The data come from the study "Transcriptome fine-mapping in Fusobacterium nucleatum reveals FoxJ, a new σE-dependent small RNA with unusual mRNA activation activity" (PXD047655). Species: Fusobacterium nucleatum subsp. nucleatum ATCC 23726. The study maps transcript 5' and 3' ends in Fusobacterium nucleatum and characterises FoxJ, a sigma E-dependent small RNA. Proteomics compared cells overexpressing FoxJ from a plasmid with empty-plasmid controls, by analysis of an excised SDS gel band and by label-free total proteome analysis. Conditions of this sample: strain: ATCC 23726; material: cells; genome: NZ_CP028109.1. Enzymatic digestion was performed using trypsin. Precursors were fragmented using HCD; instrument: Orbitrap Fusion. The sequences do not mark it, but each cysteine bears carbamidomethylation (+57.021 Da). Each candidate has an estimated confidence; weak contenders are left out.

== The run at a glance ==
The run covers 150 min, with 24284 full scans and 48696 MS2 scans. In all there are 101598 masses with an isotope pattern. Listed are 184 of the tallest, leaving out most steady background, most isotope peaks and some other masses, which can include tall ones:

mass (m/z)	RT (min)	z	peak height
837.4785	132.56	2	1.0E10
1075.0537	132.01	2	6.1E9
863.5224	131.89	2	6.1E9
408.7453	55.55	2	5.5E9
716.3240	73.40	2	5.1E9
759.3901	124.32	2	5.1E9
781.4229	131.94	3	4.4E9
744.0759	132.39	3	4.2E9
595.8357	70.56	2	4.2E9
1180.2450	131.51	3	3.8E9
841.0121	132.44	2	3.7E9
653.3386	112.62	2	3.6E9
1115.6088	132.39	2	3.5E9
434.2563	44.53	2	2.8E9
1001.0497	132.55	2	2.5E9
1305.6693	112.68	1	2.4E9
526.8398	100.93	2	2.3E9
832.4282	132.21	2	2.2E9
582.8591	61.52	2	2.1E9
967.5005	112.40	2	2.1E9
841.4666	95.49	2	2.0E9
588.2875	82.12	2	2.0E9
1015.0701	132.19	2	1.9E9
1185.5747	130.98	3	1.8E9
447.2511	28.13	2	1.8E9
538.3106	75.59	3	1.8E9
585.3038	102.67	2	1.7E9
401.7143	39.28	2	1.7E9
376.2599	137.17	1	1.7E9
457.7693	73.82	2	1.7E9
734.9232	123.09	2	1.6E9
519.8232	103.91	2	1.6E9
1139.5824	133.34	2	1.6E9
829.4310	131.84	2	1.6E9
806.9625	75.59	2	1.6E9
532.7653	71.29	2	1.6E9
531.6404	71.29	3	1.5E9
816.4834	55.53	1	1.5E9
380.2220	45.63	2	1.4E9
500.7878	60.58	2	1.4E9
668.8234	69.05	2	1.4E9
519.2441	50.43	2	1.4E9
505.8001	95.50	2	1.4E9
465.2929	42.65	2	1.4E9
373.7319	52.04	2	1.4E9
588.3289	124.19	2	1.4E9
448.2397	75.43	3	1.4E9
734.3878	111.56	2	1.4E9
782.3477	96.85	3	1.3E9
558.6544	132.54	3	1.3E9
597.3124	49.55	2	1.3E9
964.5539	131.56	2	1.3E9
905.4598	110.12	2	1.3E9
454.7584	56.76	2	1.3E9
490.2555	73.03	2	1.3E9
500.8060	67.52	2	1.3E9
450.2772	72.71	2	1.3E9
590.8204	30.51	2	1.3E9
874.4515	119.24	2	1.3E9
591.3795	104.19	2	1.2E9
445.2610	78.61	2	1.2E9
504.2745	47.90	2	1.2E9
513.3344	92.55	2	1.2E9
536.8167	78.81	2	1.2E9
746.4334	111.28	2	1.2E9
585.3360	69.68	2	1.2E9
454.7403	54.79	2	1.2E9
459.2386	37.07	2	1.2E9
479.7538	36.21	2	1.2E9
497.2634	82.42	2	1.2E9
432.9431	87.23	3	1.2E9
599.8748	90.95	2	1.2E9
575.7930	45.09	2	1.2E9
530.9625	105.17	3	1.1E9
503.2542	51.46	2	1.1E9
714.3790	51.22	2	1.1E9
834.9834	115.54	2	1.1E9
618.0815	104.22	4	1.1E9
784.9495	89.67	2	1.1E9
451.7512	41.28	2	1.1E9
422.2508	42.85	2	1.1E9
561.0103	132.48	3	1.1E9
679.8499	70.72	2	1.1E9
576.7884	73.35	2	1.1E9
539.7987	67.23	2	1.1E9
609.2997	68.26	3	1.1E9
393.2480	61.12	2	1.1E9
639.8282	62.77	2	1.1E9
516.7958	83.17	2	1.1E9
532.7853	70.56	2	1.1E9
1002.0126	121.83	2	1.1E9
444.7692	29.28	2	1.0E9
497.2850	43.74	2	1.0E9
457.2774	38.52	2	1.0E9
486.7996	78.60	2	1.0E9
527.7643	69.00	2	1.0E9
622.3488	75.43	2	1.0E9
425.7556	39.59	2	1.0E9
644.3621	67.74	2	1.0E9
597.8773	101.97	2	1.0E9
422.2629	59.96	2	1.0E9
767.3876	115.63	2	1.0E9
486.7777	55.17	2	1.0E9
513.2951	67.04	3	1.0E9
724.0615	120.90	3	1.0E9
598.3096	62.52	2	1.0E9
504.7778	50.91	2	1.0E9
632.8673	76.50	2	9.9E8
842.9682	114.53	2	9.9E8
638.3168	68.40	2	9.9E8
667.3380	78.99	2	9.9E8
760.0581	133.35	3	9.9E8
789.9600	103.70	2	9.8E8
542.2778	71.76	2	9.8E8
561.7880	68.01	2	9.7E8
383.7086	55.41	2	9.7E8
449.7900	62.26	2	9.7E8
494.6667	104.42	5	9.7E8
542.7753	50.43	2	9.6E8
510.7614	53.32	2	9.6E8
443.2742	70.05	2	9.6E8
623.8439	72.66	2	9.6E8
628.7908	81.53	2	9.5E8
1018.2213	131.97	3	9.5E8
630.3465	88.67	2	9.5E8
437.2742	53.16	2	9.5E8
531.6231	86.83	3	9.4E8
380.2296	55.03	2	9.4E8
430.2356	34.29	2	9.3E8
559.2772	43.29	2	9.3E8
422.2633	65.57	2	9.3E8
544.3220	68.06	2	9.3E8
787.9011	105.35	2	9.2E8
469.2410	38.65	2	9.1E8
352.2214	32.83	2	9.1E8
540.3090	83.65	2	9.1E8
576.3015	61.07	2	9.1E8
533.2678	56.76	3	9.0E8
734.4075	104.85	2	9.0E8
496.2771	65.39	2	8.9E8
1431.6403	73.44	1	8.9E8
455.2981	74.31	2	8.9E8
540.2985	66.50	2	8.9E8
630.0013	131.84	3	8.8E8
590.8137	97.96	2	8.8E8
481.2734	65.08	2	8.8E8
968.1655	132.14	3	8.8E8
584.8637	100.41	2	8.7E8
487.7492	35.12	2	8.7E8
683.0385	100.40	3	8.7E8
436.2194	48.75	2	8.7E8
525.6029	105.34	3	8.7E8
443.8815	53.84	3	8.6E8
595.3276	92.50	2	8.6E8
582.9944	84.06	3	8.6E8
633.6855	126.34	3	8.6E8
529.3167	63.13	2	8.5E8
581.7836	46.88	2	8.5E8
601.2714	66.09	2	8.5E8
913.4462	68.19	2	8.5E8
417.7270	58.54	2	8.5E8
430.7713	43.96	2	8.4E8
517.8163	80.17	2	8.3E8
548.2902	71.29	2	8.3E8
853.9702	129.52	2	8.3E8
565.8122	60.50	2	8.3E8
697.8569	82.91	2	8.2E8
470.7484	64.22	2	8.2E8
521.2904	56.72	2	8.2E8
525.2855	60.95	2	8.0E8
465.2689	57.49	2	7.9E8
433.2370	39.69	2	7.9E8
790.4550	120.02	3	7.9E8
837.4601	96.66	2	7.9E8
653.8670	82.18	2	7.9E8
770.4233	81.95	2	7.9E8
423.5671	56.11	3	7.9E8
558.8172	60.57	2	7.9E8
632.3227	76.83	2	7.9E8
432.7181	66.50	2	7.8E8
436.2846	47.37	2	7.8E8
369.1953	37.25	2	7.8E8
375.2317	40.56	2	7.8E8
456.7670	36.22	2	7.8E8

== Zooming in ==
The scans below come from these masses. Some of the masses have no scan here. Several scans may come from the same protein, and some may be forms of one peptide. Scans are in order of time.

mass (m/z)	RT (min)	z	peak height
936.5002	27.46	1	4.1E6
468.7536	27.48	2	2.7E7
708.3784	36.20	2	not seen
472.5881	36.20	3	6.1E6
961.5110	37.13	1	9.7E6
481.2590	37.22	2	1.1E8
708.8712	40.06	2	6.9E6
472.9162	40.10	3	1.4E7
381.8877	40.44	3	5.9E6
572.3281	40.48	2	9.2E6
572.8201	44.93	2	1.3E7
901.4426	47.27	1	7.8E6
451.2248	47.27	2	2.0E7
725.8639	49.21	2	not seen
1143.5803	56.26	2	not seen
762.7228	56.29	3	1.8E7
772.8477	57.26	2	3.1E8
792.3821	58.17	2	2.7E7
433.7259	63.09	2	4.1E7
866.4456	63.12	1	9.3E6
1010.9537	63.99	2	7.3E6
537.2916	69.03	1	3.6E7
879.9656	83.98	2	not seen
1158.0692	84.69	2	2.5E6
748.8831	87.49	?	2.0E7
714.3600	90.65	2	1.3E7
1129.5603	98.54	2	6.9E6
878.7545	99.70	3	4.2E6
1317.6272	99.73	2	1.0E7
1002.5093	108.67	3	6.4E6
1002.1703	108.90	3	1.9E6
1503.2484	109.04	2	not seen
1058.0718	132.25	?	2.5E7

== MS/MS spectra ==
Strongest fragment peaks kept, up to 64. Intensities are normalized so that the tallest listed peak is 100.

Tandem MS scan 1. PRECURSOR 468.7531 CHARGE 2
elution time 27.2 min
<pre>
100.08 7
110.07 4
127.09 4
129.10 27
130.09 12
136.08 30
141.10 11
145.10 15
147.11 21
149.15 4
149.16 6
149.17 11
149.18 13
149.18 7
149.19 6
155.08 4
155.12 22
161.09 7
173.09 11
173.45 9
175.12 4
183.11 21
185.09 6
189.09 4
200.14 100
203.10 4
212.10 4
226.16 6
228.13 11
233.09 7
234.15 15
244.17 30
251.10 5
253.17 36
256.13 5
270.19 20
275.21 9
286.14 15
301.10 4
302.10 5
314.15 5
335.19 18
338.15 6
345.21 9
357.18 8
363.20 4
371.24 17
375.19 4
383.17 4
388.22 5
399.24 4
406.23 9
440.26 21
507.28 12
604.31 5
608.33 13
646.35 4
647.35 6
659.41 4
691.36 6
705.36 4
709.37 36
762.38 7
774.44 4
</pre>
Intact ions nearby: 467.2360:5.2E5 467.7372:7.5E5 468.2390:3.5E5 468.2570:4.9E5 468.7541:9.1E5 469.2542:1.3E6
Best candidate: NITTTATSK, 99%
Peak labels: 147.11 y1 | 234.15 y2 | 335.19 y3 | 406.23 y4 | 507.28 y5 | 608.33 y6 | 709.37 y7 | 228.13 b2 | 129.10 y1-H2O | 130.09 y1-NH3 | 388.22 y4-H2O | 691.36 y7-H2O | 200.14 a2 | 375.19 int TTTA

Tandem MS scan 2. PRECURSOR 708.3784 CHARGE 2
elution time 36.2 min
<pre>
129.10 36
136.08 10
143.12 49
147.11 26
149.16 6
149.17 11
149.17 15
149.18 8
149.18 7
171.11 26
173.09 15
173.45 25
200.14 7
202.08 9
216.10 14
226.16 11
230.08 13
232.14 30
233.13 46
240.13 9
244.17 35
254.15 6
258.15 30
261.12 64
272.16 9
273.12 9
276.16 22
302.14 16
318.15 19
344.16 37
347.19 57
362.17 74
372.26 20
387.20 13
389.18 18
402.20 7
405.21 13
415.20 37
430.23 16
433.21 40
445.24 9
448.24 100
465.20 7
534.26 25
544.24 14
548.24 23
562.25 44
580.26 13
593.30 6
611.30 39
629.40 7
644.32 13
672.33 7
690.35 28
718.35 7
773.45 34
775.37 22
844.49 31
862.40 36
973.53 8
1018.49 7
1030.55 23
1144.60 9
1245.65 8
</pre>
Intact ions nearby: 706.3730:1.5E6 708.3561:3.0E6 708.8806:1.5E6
Best candidate: GITNGEAGSSGIKPK, 99%
Peak labels: 147.11 y1 | 244.17 y2 | 372.26 y3 | 629.40 y6 | 773.45 y8 | 844.49 y9 | 973.53 y10 | 1030.55 y11 | 1144.60 y12 | 1245.65 y13 | 171.11 b2 | 272.16 b3 | 129.10 y1-H2O | 226.16 y2-H2O | 254.15 b3-H2O | 143.12 a2 | 216.10 int AGS | 240.13 int SGI-H2O | 258.15 int SGI | 273.12 int TNG

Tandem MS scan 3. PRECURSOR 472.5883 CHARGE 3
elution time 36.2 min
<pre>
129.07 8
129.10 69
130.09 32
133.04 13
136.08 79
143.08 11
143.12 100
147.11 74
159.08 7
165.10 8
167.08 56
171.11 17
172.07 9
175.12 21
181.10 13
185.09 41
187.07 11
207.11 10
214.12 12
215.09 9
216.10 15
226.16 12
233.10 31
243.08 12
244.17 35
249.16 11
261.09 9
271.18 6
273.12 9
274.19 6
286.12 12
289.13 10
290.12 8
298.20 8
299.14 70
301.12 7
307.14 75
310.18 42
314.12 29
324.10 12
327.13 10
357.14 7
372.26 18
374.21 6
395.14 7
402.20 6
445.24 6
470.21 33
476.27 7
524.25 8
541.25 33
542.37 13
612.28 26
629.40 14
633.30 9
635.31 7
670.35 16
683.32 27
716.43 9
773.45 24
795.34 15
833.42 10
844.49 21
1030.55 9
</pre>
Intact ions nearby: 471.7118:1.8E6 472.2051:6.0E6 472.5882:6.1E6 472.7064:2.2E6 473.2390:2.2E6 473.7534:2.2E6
Same neutral mass as scan 2, in a different charge state and at about the same time. The peaks in common include scan 2's b2, y1, y2, y3, y6, y8, y9 and y11.
Best candidate: GITNGEAGSSGIKPK, 99%
Peak labels: 147.11 y1 | 244.17 y2 | 372.26 y3 | 542.37 y5 | 629.40 y6 | 716.43 y7 | 773.45 y8 | 844.49 y9 | 1030.55 y11 | 171.11 b2 | 129.10 y1-H2O | 130.09 y1-NH3 | 226.16 y2-H2O | 143.12 a2 | 216.10 int AGS | 273.12 int TNG | 301.12 int NGE
Looks chimeric with: EMAAAYCK (2+, m/z 472.20): 261.09 b2 | 307.14 y2 | 470.21 y3 | 541.25 y4 | 612.28 y5 | 683.32 y6

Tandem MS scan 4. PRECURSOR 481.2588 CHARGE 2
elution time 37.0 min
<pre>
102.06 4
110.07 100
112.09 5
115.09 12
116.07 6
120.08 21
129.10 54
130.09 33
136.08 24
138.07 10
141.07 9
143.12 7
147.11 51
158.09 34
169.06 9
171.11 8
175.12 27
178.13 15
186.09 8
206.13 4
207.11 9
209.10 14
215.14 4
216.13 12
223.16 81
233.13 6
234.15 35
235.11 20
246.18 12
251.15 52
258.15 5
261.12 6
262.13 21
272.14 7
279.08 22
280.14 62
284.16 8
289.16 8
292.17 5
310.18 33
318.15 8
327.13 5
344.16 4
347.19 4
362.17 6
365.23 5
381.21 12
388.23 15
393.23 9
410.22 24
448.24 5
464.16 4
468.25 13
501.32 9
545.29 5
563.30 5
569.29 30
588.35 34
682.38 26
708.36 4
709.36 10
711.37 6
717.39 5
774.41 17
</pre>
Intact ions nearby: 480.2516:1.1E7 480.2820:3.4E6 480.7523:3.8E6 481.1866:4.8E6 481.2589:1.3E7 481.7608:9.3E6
Best candidate: AAHITSFSK, 99%
Peak labels: 147.11 y1 | 234.15 y2 | 381.21 y3 | 468.25 y4 | 569.29 y5 | 682.38 y6 | 410.22 y7^2+ | 280.14 b3 | 393.23 b4 | 129.10 y1-H2O | 130.09 y1-NH3 | 216.13 y2-H2O | 262.13 b3-H2O | 563.30 b6-H2O | 115.09 a2 | 365.23 a4 | 207.11 int SF-CO | 209.10 int AH | 215.14 int IT | 223.16 int HI-CO | 235.11 int SF | 251.15 int HI | 110.07 imm(H) | 120.08 imm(F)

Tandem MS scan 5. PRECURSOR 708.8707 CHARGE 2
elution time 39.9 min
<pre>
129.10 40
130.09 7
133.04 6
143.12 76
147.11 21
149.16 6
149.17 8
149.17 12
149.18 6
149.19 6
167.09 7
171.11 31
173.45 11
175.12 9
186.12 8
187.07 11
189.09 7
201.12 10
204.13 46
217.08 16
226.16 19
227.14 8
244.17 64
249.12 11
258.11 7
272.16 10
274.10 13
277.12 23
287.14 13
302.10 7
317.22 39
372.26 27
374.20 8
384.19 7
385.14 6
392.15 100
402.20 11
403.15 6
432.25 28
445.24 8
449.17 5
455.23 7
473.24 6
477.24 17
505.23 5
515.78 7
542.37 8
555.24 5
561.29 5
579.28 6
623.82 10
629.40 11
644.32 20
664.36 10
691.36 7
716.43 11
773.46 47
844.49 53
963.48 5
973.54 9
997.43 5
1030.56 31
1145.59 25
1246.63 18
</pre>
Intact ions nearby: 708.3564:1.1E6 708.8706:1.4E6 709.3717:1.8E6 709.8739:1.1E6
Compared with scan 3, the neutral mass is about 0.98 Da heavier. Shared peaks include scan 3's y2, y3, y5, y6, y7, y8, y9 and y11.
Best candidate: GITN[Deamidated]GEAGSSGIKPK, 99%
Peak labels: 147.11 y1 | 244.17 y2 | 372.26 y3 | 542.37 y5 | 629.40 y6 | 716.43 y7 | 773.46 y8 | 844.49 y9 | 973.54 y10 | 1030.56 y11 | 515.78 y11^2+ | 1145.59 y12 | 1246.63 y13 | 623.82 y13^2+ | 171.11 b2 | 272.16 b3 | 129.10 y1-H2O | 130.09 y1-NH3 | 226.16 y2-H2O | 227.14 y2-NH3 | 555.24 b6-H2O | 143.12 a2 | 187.07 int GE | 189.09 int TN[Deamidated]-CO | 217.08 int TN[Deamidated] | 258.11 int GEA | 274.10 int TN[Deamidated]G | 302.10 int N[Deamidated]GE | 403.15 int TN[Deamidated]GE

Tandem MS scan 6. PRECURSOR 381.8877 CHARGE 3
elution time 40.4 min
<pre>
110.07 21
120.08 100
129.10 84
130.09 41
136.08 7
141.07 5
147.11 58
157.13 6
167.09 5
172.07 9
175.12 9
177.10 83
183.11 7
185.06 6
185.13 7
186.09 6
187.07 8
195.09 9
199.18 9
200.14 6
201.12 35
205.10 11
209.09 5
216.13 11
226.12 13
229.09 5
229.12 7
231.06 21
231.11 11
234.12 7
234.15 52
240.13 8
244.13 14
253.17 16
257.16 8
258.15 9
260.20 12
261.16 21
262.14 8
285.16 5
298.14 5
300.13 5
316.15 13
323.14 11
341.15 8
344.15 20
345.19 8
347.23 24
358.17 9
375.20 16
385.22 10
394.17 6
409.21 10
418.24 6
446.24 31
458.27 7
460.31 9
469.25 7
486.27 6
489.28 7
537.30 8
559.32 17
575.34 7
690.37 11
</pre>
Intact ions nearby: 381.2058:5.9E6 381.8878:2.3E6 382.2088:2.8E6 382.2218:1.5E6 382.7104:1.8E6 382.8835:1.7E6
Best candidate: IRDTNGNLLK, 90%
Peak labels: 147.11 y1 | 260.20 y2 | 385.22 b3 | 486.27 b4 | 129.10 y1-H2O | 130.09 y1-NH3 | 253.17 b2-NH3 | 458.27 a4

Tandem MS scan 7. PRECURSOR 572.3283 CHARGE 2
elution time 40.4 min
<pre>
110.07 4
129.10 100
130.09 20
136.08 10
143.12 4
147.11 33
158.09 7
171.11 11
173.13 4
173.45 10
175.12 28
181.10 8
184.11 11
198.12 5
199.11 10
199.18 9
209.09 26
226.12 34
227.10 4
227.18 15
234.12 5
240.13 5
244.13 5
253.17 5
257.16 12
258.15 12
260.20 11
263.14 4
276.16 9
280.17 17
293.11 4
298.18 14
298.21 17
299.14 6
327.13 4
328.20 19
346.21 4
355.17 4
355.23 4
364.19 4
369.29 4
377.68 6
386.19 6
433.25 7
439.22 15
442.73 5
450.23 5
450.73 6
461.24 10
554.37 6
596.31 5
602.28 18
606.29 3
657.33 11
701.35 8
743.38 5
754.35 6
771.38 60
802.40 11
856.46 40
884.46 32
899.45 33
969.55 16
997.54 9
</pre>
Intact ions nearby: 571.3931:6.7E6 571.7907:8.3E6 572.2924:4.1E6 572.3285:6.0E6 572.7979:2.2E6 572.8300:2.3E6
Best candidate: IRDTNGNLLK, 90%
Peak labels: 147.11 y1 | 260.20 y2 | 657.33 b6 | 771.38 b7 | 386.19 b7^2+ | 884.46 b8 | 442.73 b8^2+ | 997.54 b9 | 129.10 y1-H2O | 130.09 y1-NH3 | 253.17 b2-NH3 | 754.35 b7-NH3 | 377.68 b7-NH3^2+ | 743.38 a7 | 856.46 a8 | 969.55 a9

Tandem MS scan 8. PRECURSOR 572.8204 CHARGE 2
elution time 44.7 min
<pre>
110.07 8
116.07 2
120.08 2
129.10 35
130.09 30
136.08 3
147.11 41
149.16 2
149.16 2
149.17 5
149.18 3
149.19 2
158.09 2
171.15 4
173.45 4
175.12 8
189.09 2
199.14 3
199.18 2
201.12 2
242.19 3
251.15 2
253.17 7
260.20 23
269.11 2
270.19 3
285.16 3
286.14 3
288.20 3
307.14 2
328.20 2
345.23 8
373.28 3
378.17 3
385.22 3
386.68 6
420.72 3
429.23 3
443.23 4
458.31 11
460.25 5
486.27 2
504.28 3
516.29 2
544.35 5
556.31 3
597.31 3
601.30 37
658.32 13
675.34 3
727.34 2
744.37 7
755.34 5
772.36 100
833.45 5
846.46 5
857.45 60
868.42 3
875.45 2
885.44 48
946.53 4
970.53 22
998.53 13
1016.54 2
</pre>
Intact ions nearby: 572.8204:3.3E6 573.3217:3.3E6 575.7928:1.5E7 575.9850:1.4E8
Compared with scan 7, this peptide measures about 0.98 Da heavier. Recurring here: that scan's y1 and y2. Shifted by that mass, divided by the ion's charge: scan 7's b6 to 658.32, b7 to 772.36, b7^2+ to 386.68, b8 to 885.44, b8^2+ to 443.23.
Best candidate: IRDTN[Deamidated]GNLLK, 99%
Peak labels: 147.11 y1 | 260.20 y2 | 373.28 y3 | 544.35 y5 | 875.45 y8 | 270.19 b2 | 385.22 b3 | 486.27 b4 | 601.30 b5 | 658.32 b6 | 772.36 b7 | 386.68 b7^2+ | 885.44 b8 | 443.23 b8^2+ | 998.53 b9 | 129.10 y1-H2O | 130.09 y1-NH3 | 242.19 y2-H2O | 429.23 y8-H2O^2+ | 253.17 b2-NH3 | 755.34 b7-NH3 | 378.17 b7-NH3^2+ | 868.42 b8-NH3 | 744.37 a7 | 857.45 a8 | 970.53 a9 | 285.16 int GNL

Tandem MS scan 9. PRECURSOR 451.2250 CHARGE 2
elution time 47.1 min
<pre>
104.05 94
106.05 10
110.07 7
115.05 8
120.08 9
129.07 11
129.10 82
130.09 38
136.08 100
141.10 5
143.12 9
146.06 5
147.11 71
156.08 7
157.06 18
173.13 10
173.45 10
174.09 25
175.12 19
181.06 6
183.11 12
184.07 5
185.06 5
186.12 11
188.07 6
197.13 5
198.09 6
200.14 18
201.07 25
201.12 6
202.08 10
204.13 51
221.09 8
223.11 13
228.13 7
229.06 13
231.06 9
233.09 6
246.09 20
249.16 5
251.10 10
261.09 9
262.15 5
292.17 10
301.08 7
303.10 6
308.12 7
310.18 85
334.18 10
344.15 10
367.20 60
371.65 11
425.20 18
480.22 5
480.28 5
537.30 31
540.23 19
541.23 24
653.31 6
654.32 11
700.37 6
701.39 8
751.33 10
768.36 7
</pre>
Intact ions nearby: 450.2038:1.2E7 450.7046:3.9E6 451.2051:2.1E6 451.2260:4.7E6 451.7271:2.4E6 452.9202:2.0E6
Best candidate: NSYGIYGK, 99%
Peak labels: 147.11 y1 | 204.13 y2 | 367.20 y3 | 480.28 y4 | 537.30 y5 | 700.37 y6 | 202.08 b2 | 129.10 y1-H2O | 130.09 y1-NH3 | 186.12 y2-H2O | 184.07 b2-H2O | 185.06 b2-NH3 | 174.09 a2 | 308.12 int SYG | 334.18 int YGI | 136.08 imm(Y)

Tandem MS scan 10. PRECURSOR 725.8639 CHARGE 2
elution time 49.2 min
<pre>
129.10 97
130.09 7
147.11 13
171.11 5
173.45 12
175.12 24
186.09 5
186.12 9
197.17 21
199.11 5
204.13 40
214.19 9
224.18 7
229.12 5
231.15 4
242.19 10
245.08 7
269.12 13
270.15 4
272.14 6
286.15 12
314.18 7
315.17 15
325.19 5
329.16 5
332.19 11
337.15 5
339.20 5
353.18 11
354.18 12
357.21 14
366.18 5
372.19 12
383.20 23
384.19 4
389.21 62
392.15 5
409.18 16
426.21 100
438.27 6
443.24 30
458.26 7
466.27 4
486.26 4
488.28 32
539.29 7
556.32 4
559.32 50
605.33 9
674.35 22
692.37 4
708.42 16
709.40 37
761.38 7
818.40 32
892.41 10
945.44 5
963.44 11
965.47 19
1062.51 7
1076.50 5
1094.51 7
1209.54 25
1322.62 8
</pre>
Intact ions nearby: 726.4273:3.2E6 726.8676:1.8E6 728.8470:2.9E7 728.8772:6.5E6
Best candidate: KIDEFGSN[Deamidated]AVGQGK, 99%
Peak labels: 147.11 y1 | 204.13 y2 | 332.19 y3 | 389.21 y4 | 488.28 y5 | 559.32 y6 | 674.35 y7 | 761.38 y8 | 818.40 y9 | 965.47 y10 | 1094.51 y11 | 1209.54 y12 | 1322.62 y13 | 242.19 b2 | 357.21 b3 | 486.26 b4 | 892.41 b8 | 963.44 b9 | 1062.51 b10 | 129.10 y1-H2O | 130.09 y1-NH3 | 186.12 y2-H2O | 314.18 y3-H2O | 315.17 y3-NH3 | 372.19 y4-NH3 | 1076.50 y11-H2O | 224.18 b2-H2O | 339.20 b3-H2O | 945.44 b9-H2O | 214.19 a2 | 458.26 a4 | 171.11 int AV | 186.09 int GQ | 229.12 int ID | 245.08 int DE | 392.15 int DEF

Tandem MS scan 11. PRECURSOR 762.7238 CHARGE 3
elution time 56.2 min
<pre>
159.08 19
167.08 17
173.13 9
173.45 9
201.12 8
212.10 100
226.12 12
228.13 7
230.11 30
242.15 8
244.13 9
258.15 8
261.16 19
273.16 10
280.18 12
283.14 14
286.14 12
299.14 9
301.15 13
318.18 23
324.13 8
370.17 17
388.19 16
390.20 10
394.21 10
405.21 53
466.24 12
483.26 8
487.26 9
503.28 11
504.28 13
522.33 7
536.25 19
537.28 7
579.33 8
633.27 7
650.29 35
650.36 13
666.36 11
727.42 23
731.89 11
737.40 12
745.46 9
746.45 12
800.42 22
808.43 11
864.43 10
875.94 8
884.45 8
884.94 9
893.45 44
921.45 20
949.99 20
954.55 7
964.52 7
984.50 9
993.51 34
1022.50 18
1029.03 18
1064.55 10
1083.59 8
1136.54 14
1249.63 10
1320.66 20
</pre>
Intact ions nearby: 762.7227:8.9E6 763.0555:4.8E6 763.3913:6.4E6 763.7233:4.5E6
Best candidate: GTAASLGEHK[Methyl]ALNTGTINMSGNK, 90%
Peak labels: 261.16 y2 | 318.18 y3 | 405.21 y4 | 536.25 y5 | 650.29 y6 | 864.43 y8 | 921.45 y9 | 1022.50 y10 | 1136.54 y11 | 1249.63 y12 | 1320.66 y13 | 731.89 y14^2+ | 800.42 y15^2+ | 893.45 y17^2+ | 949.99 y18^2+ | 993.51 y19^2+ | 1029.03 y20^2+ | 1064.55 y21^2+ | 159.08 b2 | 230.11 b3 | 301.15 b4 | 388.19 b5 | 244.13 y2-NH3 | 633.27 y6-NH3 | 884.45 y17-H2O^2+ | 884.94 y17-NH3^2+ | 984.50 y19-H2O^2+ | 212.10 b3-H2O | 283.14 b4-H2O | 370.17 b5-H2O | 483.26 b6-H2O | 273.16 a4 | 173.13 int SL-CO | 201.12 int SL | 228.13 int LN | 258.15 int SLG | 280.18 int HK[Methyl] | 324.13 int GEH | 466.24 int GEHK[Methyl]

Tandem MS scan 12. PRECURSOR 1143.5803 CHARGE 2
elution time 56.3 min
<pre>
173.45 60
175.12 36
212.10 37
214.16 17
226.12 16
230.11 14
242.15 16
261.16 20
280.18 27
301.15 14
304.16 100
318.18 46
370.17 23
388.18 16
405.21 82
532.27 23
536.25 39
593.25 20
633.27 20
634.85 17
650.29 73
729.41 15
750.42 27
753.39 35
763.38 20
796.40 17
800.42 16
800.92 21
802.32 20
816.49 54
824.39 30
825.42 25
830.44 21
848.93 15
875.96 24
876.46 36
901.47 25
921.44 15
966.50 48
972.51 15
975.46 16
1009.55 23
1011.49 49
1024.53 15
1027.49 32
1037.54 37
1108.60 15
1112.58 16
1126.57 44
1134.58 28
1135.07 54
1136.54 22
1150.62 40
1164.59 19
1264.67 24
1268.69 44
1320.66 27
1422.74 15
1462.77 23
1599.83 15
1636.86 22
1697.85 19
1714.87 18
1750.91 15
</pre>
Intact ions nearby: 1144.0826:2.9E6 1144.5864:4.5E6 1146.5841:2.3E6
The same neutral mass as scan 11, at another charge and at about the same time. Recurring here: scan 11's y3, y4, y5, y6, y9, y11, y13 and y15^2+.
Best candidate: GTAASLGEHK[Methyl]ALNTGTINMSGNK, 90%
Peak labels: 261.16 y2 | 318.18 y3 | 405.21 y4 | 536.25 y5 | 650.29 y6 | 763.38 y7 | 921.44 y9 | 1136.54 y11 | 1320.66 y13 | 1462.77 y14 | 1599.83 y15 | 800.42 y15^2+ | 230.11 b3 | 301.15 b4 | 388.18 b5 | 824.39 b9 | 966.50 b10 | 1037.54 b11 | 1150.62 b12 | 1264.67 b13 | 1422.74 b15 | 1636.86 b17 | 1750.91 b18 | 875.96 b18^2+ | 633.27 y6-NH3 | 212.10 b3-H2O | 370.17 b5-H2O | 753.39 b16-H2O^2+ | 796.40 a9 | 1009.55 a11 | 1134.58 parent-H2O^2+ | 1135.07 parent-NH3^2+ | 214.16 int K[Methyl]A | 280.18 int HK[Methyl] | 800.92 y15^2+ 13C | 876.46 b18^2+ 13C

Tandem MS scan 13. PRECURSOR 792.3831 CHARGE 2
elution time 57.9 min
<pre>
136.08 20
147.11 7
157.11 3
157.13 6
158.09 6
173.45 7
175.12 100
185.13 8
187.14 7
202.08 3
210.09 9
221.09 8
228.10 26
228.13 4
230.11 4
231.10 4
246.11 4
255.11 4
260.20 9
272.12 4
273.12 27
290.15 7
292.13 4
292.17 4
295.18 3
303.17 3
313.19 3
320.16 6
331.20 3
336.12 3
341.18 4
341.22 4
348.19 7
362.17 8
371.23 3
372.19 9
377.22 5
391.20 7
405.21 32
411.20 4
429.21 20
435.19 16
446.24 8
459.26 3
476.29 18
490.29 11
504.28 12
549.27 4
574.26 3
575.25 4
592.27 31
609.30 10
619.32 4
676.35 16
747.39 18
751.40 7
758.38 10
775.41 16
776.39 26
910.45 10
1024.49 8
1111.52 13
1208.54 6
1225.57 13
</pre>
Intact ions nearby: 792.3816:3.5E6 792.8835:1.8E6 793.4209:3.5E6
Best candidate: GSTLNSNYAGETELK, 99%
Peak labels: 147.11 y1 | 260.20 y2 | 490.29 y4 | 676.35 y6 | 747.39 y7 | 910.45 y8 | 1024.49 y9 | 1111.52 y10 | 1225.57 y11 | 246.11 b3 | 371.23 y3-H2O | 1208.54 y11-NH3 | 228.10 b3-H2O | 341.18 b4-H2O | 292.13 int YAG | 429.21 int LNSN | 136.08 imm(Y)

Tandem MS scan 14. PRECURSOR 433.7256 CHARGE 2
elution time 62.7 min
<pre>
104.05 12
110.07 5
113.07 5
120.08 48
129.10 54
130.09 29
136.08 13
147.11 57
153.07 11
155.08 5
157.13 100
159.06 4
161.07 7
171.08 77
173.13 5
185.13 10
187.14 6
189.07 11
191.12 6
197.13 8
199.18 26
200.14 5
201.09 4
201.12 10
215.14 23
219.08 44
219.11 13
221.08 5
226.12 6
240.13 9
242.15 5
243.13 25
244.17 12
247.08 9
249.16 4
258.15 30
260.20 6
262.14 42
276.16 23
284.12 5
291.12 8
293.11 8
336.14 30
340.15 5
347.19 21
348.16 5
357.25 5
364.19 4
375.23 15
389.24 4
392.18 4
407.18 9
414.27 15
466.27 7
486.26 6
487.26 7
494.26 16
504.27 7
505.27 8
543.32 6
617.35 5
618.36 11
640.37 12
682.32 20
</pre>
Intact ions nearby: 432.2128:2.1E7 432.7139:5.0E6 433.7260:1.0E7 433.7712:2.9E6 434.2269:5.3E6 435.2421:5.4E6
Best candidate: AIGMFAEK, 99%
Peak labels: 147.11 y1 | 276.16 y2 | 347.19 y3 | 494.26 y4 | 682.32 y6 | 185.13 b2 | 242.15 b3 | 129.10 y1-H2O | 130.09 y1-NH3 | 258.15 y2-H2O | 157.13 a2 | 336.14 int GMF | 348.16 int FAE | 407.18 int GMFA | 104.05 imm(M) | 120.08 imm(F)

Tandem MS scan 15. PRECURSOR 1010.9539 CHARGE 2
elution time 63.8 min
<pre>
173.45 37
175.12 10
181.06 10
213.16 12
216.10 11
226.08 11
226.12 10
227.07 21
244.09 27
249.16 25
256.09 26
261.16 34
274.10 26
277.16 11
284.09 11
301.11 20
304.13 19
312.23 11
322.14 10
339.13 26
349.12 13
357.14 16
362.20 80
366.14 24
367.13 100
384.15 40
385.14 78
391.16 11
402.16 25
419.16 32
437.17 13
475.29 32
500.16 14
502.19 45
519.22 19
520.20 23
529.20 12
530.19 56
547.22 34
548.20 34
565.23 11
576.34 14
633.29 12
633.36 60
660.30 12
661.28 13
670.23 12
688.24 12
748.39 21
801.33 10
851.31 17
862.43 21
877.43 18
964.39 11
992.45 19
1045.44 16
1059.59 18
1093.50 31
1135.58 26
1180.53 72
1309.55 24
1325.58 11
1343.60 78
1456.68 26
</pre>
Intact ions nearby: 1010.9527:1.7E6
Best candidate: QDGTYIYSTDEDGTITNK, 99%
Peak labels: 261.16 y2 | 362.20 y3 | 475.29 y4 | 576.34 y5 | 633.36 y6 | 748.39 y7 | 877.43 y8 | 992.45 y9 | 1093.50 y10 | 1180.53 y11 | 1343.60 y12 | 1456.68 y13 | 244.09 b2 | 301.11 b3 | 402.16 b4 | 565.23 b5 | 1325.58 y12-H2O | 226.08 b2-H2O | 227.07 b2-NH3 | 284.09 b3-NH3 | 384.15 b4-H2O | 385.14 b4-NH3 | 547.22 b5-H2O | 548.20 b5-NH3 | 660.30 b6-H2O | 661.28 b6-NH3 | 216.10 a2 | 249.16 int YI-CO | 256.09 int DGT-H2O | 274.10 int DGT | 277.16 int YI | 304.13 int GTY-H2O | 322.14 int GTY | 437.17 int DGTY

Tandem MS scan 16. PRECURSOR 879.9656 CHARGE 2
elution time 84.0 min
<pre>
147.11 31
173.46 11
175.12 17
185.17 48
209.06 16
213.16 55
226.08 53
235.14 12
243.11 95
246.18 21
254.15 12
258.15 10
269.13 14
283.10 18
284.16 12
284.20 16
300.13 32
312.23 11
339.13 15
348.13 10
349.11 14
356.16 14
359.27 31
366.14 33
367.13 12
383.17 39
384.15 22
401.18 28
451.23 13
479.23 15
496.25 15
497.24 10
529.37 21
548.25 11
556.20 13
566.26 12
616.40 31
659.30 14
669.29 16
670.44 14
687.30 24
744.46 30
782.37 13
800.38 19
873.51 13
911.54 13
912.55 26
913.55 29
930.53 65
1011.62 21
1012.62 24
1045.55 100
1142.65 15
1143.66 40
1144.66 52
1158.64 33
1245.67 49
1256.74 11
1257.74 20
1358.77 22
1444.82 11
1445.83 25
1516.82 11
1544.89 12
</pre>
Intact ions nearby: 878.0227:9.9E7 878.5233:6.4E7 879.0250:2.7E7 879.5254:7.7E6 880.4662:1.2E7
Best candidate: NQGTLSLN[Deamidated]GEGASGILVK, 99%
Peak labels: 147.11 y1 | 246.18 y2 | 359.27 y3 | 529.37 y5 | 616.40 y6 | 744.46 y8 | 873.51 y9 | 930.53 y10 | 1045.55 y11 | 1158.64 y12 | 1245.67 y13 | 1516.82 y16 | 243.11 b2 | 300.13 b3 | 401.18 b4 | 226.08 b2-NH3 | 283.10 b3-NH3 | 383.17 b4-H2O | 384.15 b4-NH3 | 496.25 b5-H2O | 497.24 b5-NH3 | 185.17 int LV-CO | 213.16 int LV | 258.15 int SGI | 284.20 int GIL

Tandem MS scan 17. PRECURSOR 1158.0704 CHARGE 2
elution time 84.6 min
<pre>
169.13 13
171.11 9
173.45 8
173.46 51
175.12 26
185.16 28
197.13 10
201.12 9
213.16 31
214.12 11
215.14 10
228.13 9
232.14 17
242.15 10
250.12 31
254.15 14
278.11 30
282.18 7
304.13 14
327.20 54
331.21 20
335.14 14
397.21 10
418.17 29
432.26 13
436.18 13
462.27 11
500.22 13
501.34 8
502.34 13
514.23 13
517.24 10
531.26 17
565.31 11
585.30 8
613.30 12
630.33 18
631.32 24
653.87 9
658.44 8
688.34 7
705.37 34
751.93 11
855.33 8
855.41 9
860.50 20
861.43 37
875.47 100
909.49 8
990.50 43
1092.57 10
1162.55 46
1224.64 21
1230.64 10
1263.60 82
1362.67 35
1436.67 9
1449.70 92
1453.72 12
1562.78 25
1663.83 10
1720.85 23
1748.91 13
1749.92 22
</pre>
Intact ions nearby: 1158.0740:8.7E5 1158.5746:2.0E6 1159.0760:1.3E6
Best candidate: unidentified

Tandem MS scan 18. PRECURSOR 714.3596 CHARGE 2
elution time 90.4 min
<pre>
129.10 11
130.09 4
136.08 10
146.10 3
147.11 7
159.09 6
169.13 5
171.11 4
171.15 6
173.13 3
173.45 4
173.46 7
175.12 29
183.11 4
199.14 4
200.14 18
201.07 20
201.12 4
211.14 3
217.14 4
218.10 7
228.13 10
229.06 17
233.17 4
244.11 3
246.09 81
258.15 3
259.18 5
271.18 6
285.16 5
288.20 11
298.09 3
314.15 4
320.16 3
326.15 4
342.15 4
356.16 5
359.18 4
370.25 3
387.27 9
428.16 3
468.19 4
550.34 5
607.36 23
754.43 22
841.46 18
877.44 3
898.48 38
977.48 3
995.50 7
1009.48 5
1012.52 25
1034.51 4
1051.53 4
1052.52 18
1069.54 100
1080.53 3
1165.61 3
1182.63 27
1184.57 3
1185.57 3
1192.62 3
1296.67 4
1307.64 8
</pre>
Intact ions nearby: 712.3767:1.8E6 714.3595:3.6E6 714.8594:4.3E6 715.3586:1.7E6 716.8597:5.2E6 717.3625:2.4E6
Best candidate: MNIGNGSFGYVIR, 99%
Peak labels: 175.12 y1 | 288.20 y2 | 387.27 y3 | 550.34 y4 | 607.36 y5 | 754.43 y6 | 841.46 y7 | 898.48 y8 | 1012.52 y9 | 1069.54 y10 | 1182.63 y11 | 1296.67 y12 | 246.09 b2 | 359.18 b3 | 271.18 y2-NH3 | 370.25 y3-NH3 | 995.50 y9-NH3 | 1051.53 y10-H2O | 1052.52 y10-NH3 | 1165.61 y11-NH3 | 229.06 b2-NH3 | 342.15 b3-NH3 | 218.10 a2 | 171.11 int IG | 200.14 int NI-CO | 228.13 int NI | 285.16 int NIG | 320.16 int GYV | 136.08 imm(Y)

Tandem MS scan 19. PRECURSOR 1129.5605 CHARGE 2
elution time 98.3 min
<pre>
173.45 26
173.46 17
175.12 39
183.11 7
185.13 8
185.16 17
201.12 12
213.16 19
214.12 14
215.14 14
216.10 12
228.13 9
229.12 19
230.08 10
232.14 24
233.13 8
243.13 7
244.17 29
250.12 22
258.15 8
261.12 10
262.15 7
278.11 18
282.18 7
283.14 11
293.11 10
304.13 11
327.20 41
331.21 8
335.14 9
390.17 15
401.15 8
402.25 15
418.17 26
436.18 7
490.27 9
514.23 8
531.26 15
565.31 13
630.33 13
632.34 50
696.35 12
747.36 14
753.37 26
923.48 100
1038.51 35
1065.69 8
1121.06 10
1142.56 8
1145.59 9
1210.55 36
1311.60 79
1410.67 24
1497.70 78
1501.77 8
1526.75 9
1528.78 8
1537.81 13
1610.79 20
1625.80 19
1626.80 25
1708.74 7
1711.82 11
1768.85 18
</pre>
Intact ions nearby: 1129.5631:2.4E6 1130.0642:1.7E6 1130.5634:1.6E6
Best candidate: IVNYGTISVTGDDGIGMYAVGR, 99%
Peak labels: 175.12 y1 | 232.14 y2 | 331.21 y3 | 402.25 y4 | 565.31 y5 | 696.35 y6 | 753.37 y7 | 923.48 y9 | 1038.51 y10 | 1210.55 y12 | 1311.60 y13 | 1410.67 y14 | 1497.70 y15 | 1610.79 y16 | 1711.82 y17 | 1768.85 y18 | 213.16 b2 | 327.20 b3 | 490.27 b4 | 630.33 b6-H2O | 185.16 a2 | 1121.06 parent-NH3^2+ | 183.11 int IS-H2O | 201.12 int IS | 214.12 int VN | 215.14 int TI | 228.13 int GIG | 250.12 int NY-CO | 258.15 int VTG | 278.11 int NY | 335.14 int NYG | 436.18 int NYGT

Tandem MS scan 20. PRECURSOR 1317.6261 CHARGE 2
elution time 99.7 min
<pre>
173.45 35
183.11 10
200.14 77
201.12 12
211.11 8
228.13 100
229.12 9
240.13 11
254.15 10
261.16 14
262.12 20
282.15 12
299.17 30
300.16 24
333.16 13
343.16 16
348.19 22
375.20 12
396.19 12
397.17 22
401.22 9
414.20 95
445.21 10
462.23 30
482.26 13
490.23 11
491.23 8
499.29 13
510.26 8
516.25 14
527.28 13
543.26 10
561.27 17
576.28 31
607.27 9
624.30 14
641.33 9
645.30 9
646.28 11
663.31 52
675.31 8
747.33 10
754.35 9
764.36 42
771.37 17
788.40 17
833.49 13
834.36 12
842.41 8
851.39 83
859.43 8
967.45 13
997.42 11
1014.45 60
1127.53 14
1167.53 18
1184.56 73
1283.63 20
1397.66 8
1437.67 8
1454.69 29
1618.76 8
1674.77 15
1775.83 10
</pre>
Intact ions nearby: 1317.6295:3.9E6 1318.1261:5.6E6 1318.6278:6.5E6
Best candidate: NLADINFATGYGNVGLYSTSNNSNK, 99%
Peak labels: 261.16 y2 | 348.19 y3 | 462.23 y4 | 576.28 y5 | 663.31 y6 | 764.36 y7 | 851.39 y8 | 1014.45 y9 | 1127.53 y10 | 1184.56 y11 | 1283.63 y12 | 1397.66 y13 | 1454.69 y14 | 1674.77 y16 | 1775.83 y17 | 228.13 b2 | 299.17 b3 | 414.20 b4 | 527.28 b5 | 641.33 b6 | 788.40 b7 | 859.43 b8 | 445.21 y4-NH3 | 645.30 y6-H2O | 646.28 y6-NH3 | 747.33 y7-NH3 | 834.36 y8-NH3 | 997.42 y9-NH3 | 1167.53 y11-NH3 | 1437.67 y14-NH3 | 211.11 b2-NH3 | 282.15 b3-NH3 | 396.19 b4-H2O | 397.17 b4-NH3 | 510.26 b5-NH3 | 624.30 b6-NH3 | 771.37 b7-NH3 | 842.41 b8-NH3 | 200.14 a2 | 499.29 a5 | 201.12 int DI-CO | 229.12 int DI | 262.12 int NF | 300.16 int LAD | 333.16 int NFA | 343.16 int DIN | 375.20 int INF | 490.23 int DINF

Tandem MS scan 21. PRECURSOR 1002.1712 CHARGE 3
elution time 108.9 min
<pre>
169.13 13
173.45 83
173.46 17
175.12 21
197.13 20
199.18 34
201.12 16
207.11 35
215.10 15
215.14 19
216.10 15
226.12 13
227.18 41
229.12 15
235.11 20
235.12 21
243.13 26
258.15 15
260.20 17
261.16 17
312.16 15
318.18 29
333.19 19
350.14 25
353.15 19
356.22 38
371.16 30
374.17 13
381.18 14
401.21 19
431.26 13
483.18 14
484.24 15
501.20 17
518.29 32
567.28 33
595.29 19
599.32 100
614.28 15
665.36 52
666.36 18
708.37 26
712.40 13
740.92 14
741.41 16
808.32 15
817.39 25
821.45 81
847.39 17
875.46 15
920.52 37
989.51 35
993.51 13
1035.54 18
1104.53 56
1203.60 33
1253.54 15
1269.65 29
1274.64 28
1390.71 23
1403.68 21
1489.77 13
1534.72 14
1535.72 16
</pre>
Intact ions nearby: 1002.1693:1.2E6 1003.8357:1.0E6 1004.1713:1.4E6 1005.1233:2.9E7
Best candidate: DSNTTLDLAPGSEITVGNNNAVGVFSLGNK, 90%
Peak labels: 261.16 y2 | 318.18 y3 | 431.26 y4 | 518.29 y5 | 665.36 y6 | 333.19 y6^2+ | 821.45 y8 | 920.52 y9 | 1390.71 y14 | 1489.77 y15 | 501.20 b5-H2O | 614.28 b6-H2O | 226.12 int APG | 258.15 int TVG | 371.16 int PGSE | 484.24 int PGSEI
Looks chimeric with: ILELMEAVDNYIPTPER (2+, m/z 1002.01): 175.12 y1 | 227.18 b2 | 356.22 b3 | 401.21 y3 | 599.32 y5 | 712.40 y6 | 875.46 y7 | 989.51 y8 | 1104.53 y9 | 1203.60 y10 | 1274.64 y11 | 1403.68 y12 | 1534.72 y13

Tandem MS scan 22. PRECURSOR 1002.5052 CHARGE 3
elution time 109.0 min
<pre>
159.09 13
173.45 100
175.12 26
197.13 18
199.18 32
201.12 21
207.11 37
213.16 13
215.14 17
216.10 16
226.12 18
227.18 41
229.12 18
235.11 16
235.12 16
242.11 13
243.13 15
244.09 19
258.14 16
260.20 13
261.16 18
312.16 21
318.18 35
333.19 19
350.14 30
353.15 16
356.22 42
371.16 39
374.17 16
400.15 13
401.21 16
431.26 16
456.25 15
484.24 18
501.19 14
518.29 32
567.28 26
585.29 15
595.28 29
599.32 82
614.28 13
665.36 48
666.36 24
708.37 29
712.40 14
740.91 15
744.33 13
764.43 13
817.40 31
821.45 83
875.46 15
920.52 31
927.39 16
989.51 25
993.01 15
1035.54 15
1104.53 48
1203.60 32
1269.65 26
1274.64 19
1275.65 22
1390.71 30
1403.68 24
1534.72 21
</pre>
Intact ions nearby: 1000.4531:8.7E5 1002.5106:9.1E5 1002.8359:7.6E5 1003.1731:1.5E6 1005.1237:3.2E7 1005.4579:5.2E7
Best candidate: DSNTTLDLAPGSEITVGNNNAVGVFSLGNK picked at isotope +1, 90%
Peak labels: 261.16 y2 | 318.18 y3 | 431.26 y4 | 518.29 y5 | 665.36 y6 | 333.19 y6^2+ | 764.43 y7 | 821.45 y8 | 920.52 y9 | 1390.71 y14 | 400.15 b4-H2O | 501.19 b5-H2O | 614.28 b6-H2O | 226.12 int APG | 242.11 int PGS | 258.14 int TVG | 371.16 int PGSE | 484.24 int PGSEI | 585.29 int PGSEIT

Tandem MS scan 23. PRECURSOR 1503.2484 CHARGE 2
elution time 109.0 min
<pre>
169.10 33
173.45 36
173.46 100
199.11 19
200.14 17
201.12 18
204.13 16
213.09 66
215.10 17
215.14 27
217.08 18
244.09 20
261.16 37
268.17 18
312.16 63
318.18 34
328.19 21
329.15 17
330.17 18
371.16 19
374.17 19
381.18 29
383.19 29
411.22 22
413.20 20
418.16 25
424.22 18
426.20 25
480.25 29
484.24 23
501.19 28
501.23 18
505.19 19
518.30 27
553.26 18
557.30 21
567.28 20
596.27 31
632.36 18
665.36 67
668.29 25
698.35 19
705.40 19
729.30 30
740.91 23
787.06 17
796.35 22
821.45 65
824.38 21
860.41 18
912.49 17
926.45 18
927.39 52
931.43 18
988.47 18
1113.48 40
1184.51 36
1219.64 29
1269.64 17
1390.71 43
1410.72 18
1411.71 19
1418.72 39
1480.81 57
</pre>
Best candidate: DSNTTLDLAPGSEITVGNNNAVGVFSLGNK picked at isotope +1, 90%
Peak labels: 261.16 y2 | 318.18 y3 | 518.30 y5 | 665.36 y6 | 821.45 y8 | 1219.64 y12 | 1390.71 y14 | 418.16 b4 | 860.41 b8 | 931.43 b9 | 501.19 b5-H2O | 729.30 b7-H2O | 312.16 int TLD-H2O | 330.17 int TLD | 371.16 int PGSE | 484.24 int PGSEI

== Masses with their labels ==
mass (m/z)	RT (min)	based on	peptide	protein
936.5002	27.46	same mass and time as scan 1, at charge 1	NITTTATSK	Autotransporter beta-domain protein (D5RBW2)
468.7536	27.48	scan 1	NITTTATSK	Autotransporter beta-domain protein (D5RBW2)
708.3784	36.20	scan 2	GITNGEAGSSGIKPK	Autotransporter beta-domain protein (D5RBW2)
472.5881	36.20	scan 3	GITNGEAGSSGIKPK	Autotransporter beta-domain protein (D5RBW2)
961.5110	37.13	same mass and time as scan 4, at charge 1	AAHITSFSK	Autotransporter beta-domain protein (D5RBW2)
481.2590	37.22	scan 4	AAHITSFSK	Autotransporter beta-domain protein (D5RBW2)
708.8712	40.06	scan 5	GITN[Deamidated]GEAGSSGIKPK	Autotransporter beta-domain protein (D5RBW2)
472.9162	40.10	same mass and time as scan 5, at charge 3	GITN[Deamidated]GEAGSSGIKPK	Autotransporter beta-domain protein (D5RBW2)
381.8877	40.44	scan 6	IRDTNGNLLK	Autotransporter beta-domain protein (D5RBW2)
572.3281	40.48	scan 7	IRDTNGNLLK	Autotransporter beta-domain protein (D5RBW2)
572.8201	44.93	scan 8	IRDTN[Deamidated]GNLLK	Autotransporter beta-domain protein (D5RBW2)
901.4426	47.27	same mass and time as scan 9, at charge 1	NSYGIYGK	Autotransporter beta-domain protein (D5RBW2)
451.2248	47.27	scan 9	NSYGIYGK	Autotransporter beta-domain protein (D5RBW2)
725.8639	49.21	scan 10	KIDEFGSN[Deamidated]AVGQGK	Autotransporter beta-domain protein (D5RBW2)
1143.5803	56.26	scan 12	GTAASLGEHK[Methyl]ALNTGTINMSGNK	Autotransporter beta-domain protein (D5RBW2)
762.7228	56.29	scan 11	GTAASLGEHK[Methyl]ALNTGTINMSGNK	Autotransporter beta-domain protein (D5RBW2)
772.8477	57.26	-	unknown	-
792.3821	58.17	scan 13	GSTLNSNYAGETELK	Autotransporter beta-domain protein (D5RBW2)
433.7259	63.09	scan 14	AIGMFAEK	Autotransporter beta-domain protein (D5RBW2)
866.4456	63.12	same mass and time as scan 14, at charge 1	AIGMFAEK	Autotransporter beta-domain protein (D5RBW2)
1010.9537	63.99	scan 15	QDGTYIYSTDEDGTITNK	Autotransporter beta-domain protein (D5RBW2)
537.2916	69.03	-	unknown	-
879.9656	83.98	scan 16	NQGTLSLN[Deamidated]GEGASGILVK	Autotransporter beta-domain protein (D5RBW2)
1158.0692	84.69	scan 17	unknown	-
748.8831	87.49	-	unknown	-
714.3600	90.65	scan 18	MNIGNGSFGYVIR	Autotransporter beta-domain protein (D5RBW2)
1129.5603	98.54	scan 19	IVNYGTISVTGDDGIGMYAVGR	Autotransporter beta-domain protein (D5RBW2)
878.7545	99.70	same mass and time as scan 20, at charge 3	NLADINFATGYGNVGLYSTSNNSNK	Autotransporter beta-domain protein (D5RBW2)
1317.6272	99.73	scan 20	NLADINFATGYGNVGLYSTSNNSNK	Autotransporter beta-domain protein (D5RBW2)
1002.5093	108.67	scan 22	DSNTTLDLAPGSEITVGNNNAVGVFSLGNK picked at isotope +1	Autotransporter beta-domain protein (D5RBW2)
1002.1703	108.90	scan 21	DSNTTLDLAPGSEITVGNNNAVGVFSLGNK	Autotransporter beta-domain protein (D5RBW2)
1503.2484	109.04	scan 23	DSNTTLDLAPGSEITVGNNNAVGVFSLGNK picked at isotope +1	Autotransporter beta-domain protein (D5RBW2)
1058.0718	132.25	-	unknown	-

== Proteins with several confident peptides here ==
- Scans 1, 2, 3, 4, 5, 6, 7, 8, 9, 10, 11, 12, 13, 14, 15, 16, 18, 19, 20, 21, 22 and 23: 15 peptides of Autotransporter beta-domain protein (HMPREF0397_0697, D5RBW2). These scans cover residues 1178-1191, 1196-1213, 1217-1247, 1318-1334, 1350-1401, 1404-1436, 1457-1496, 1504-1513 and 1549-1570 of its 2214 residues.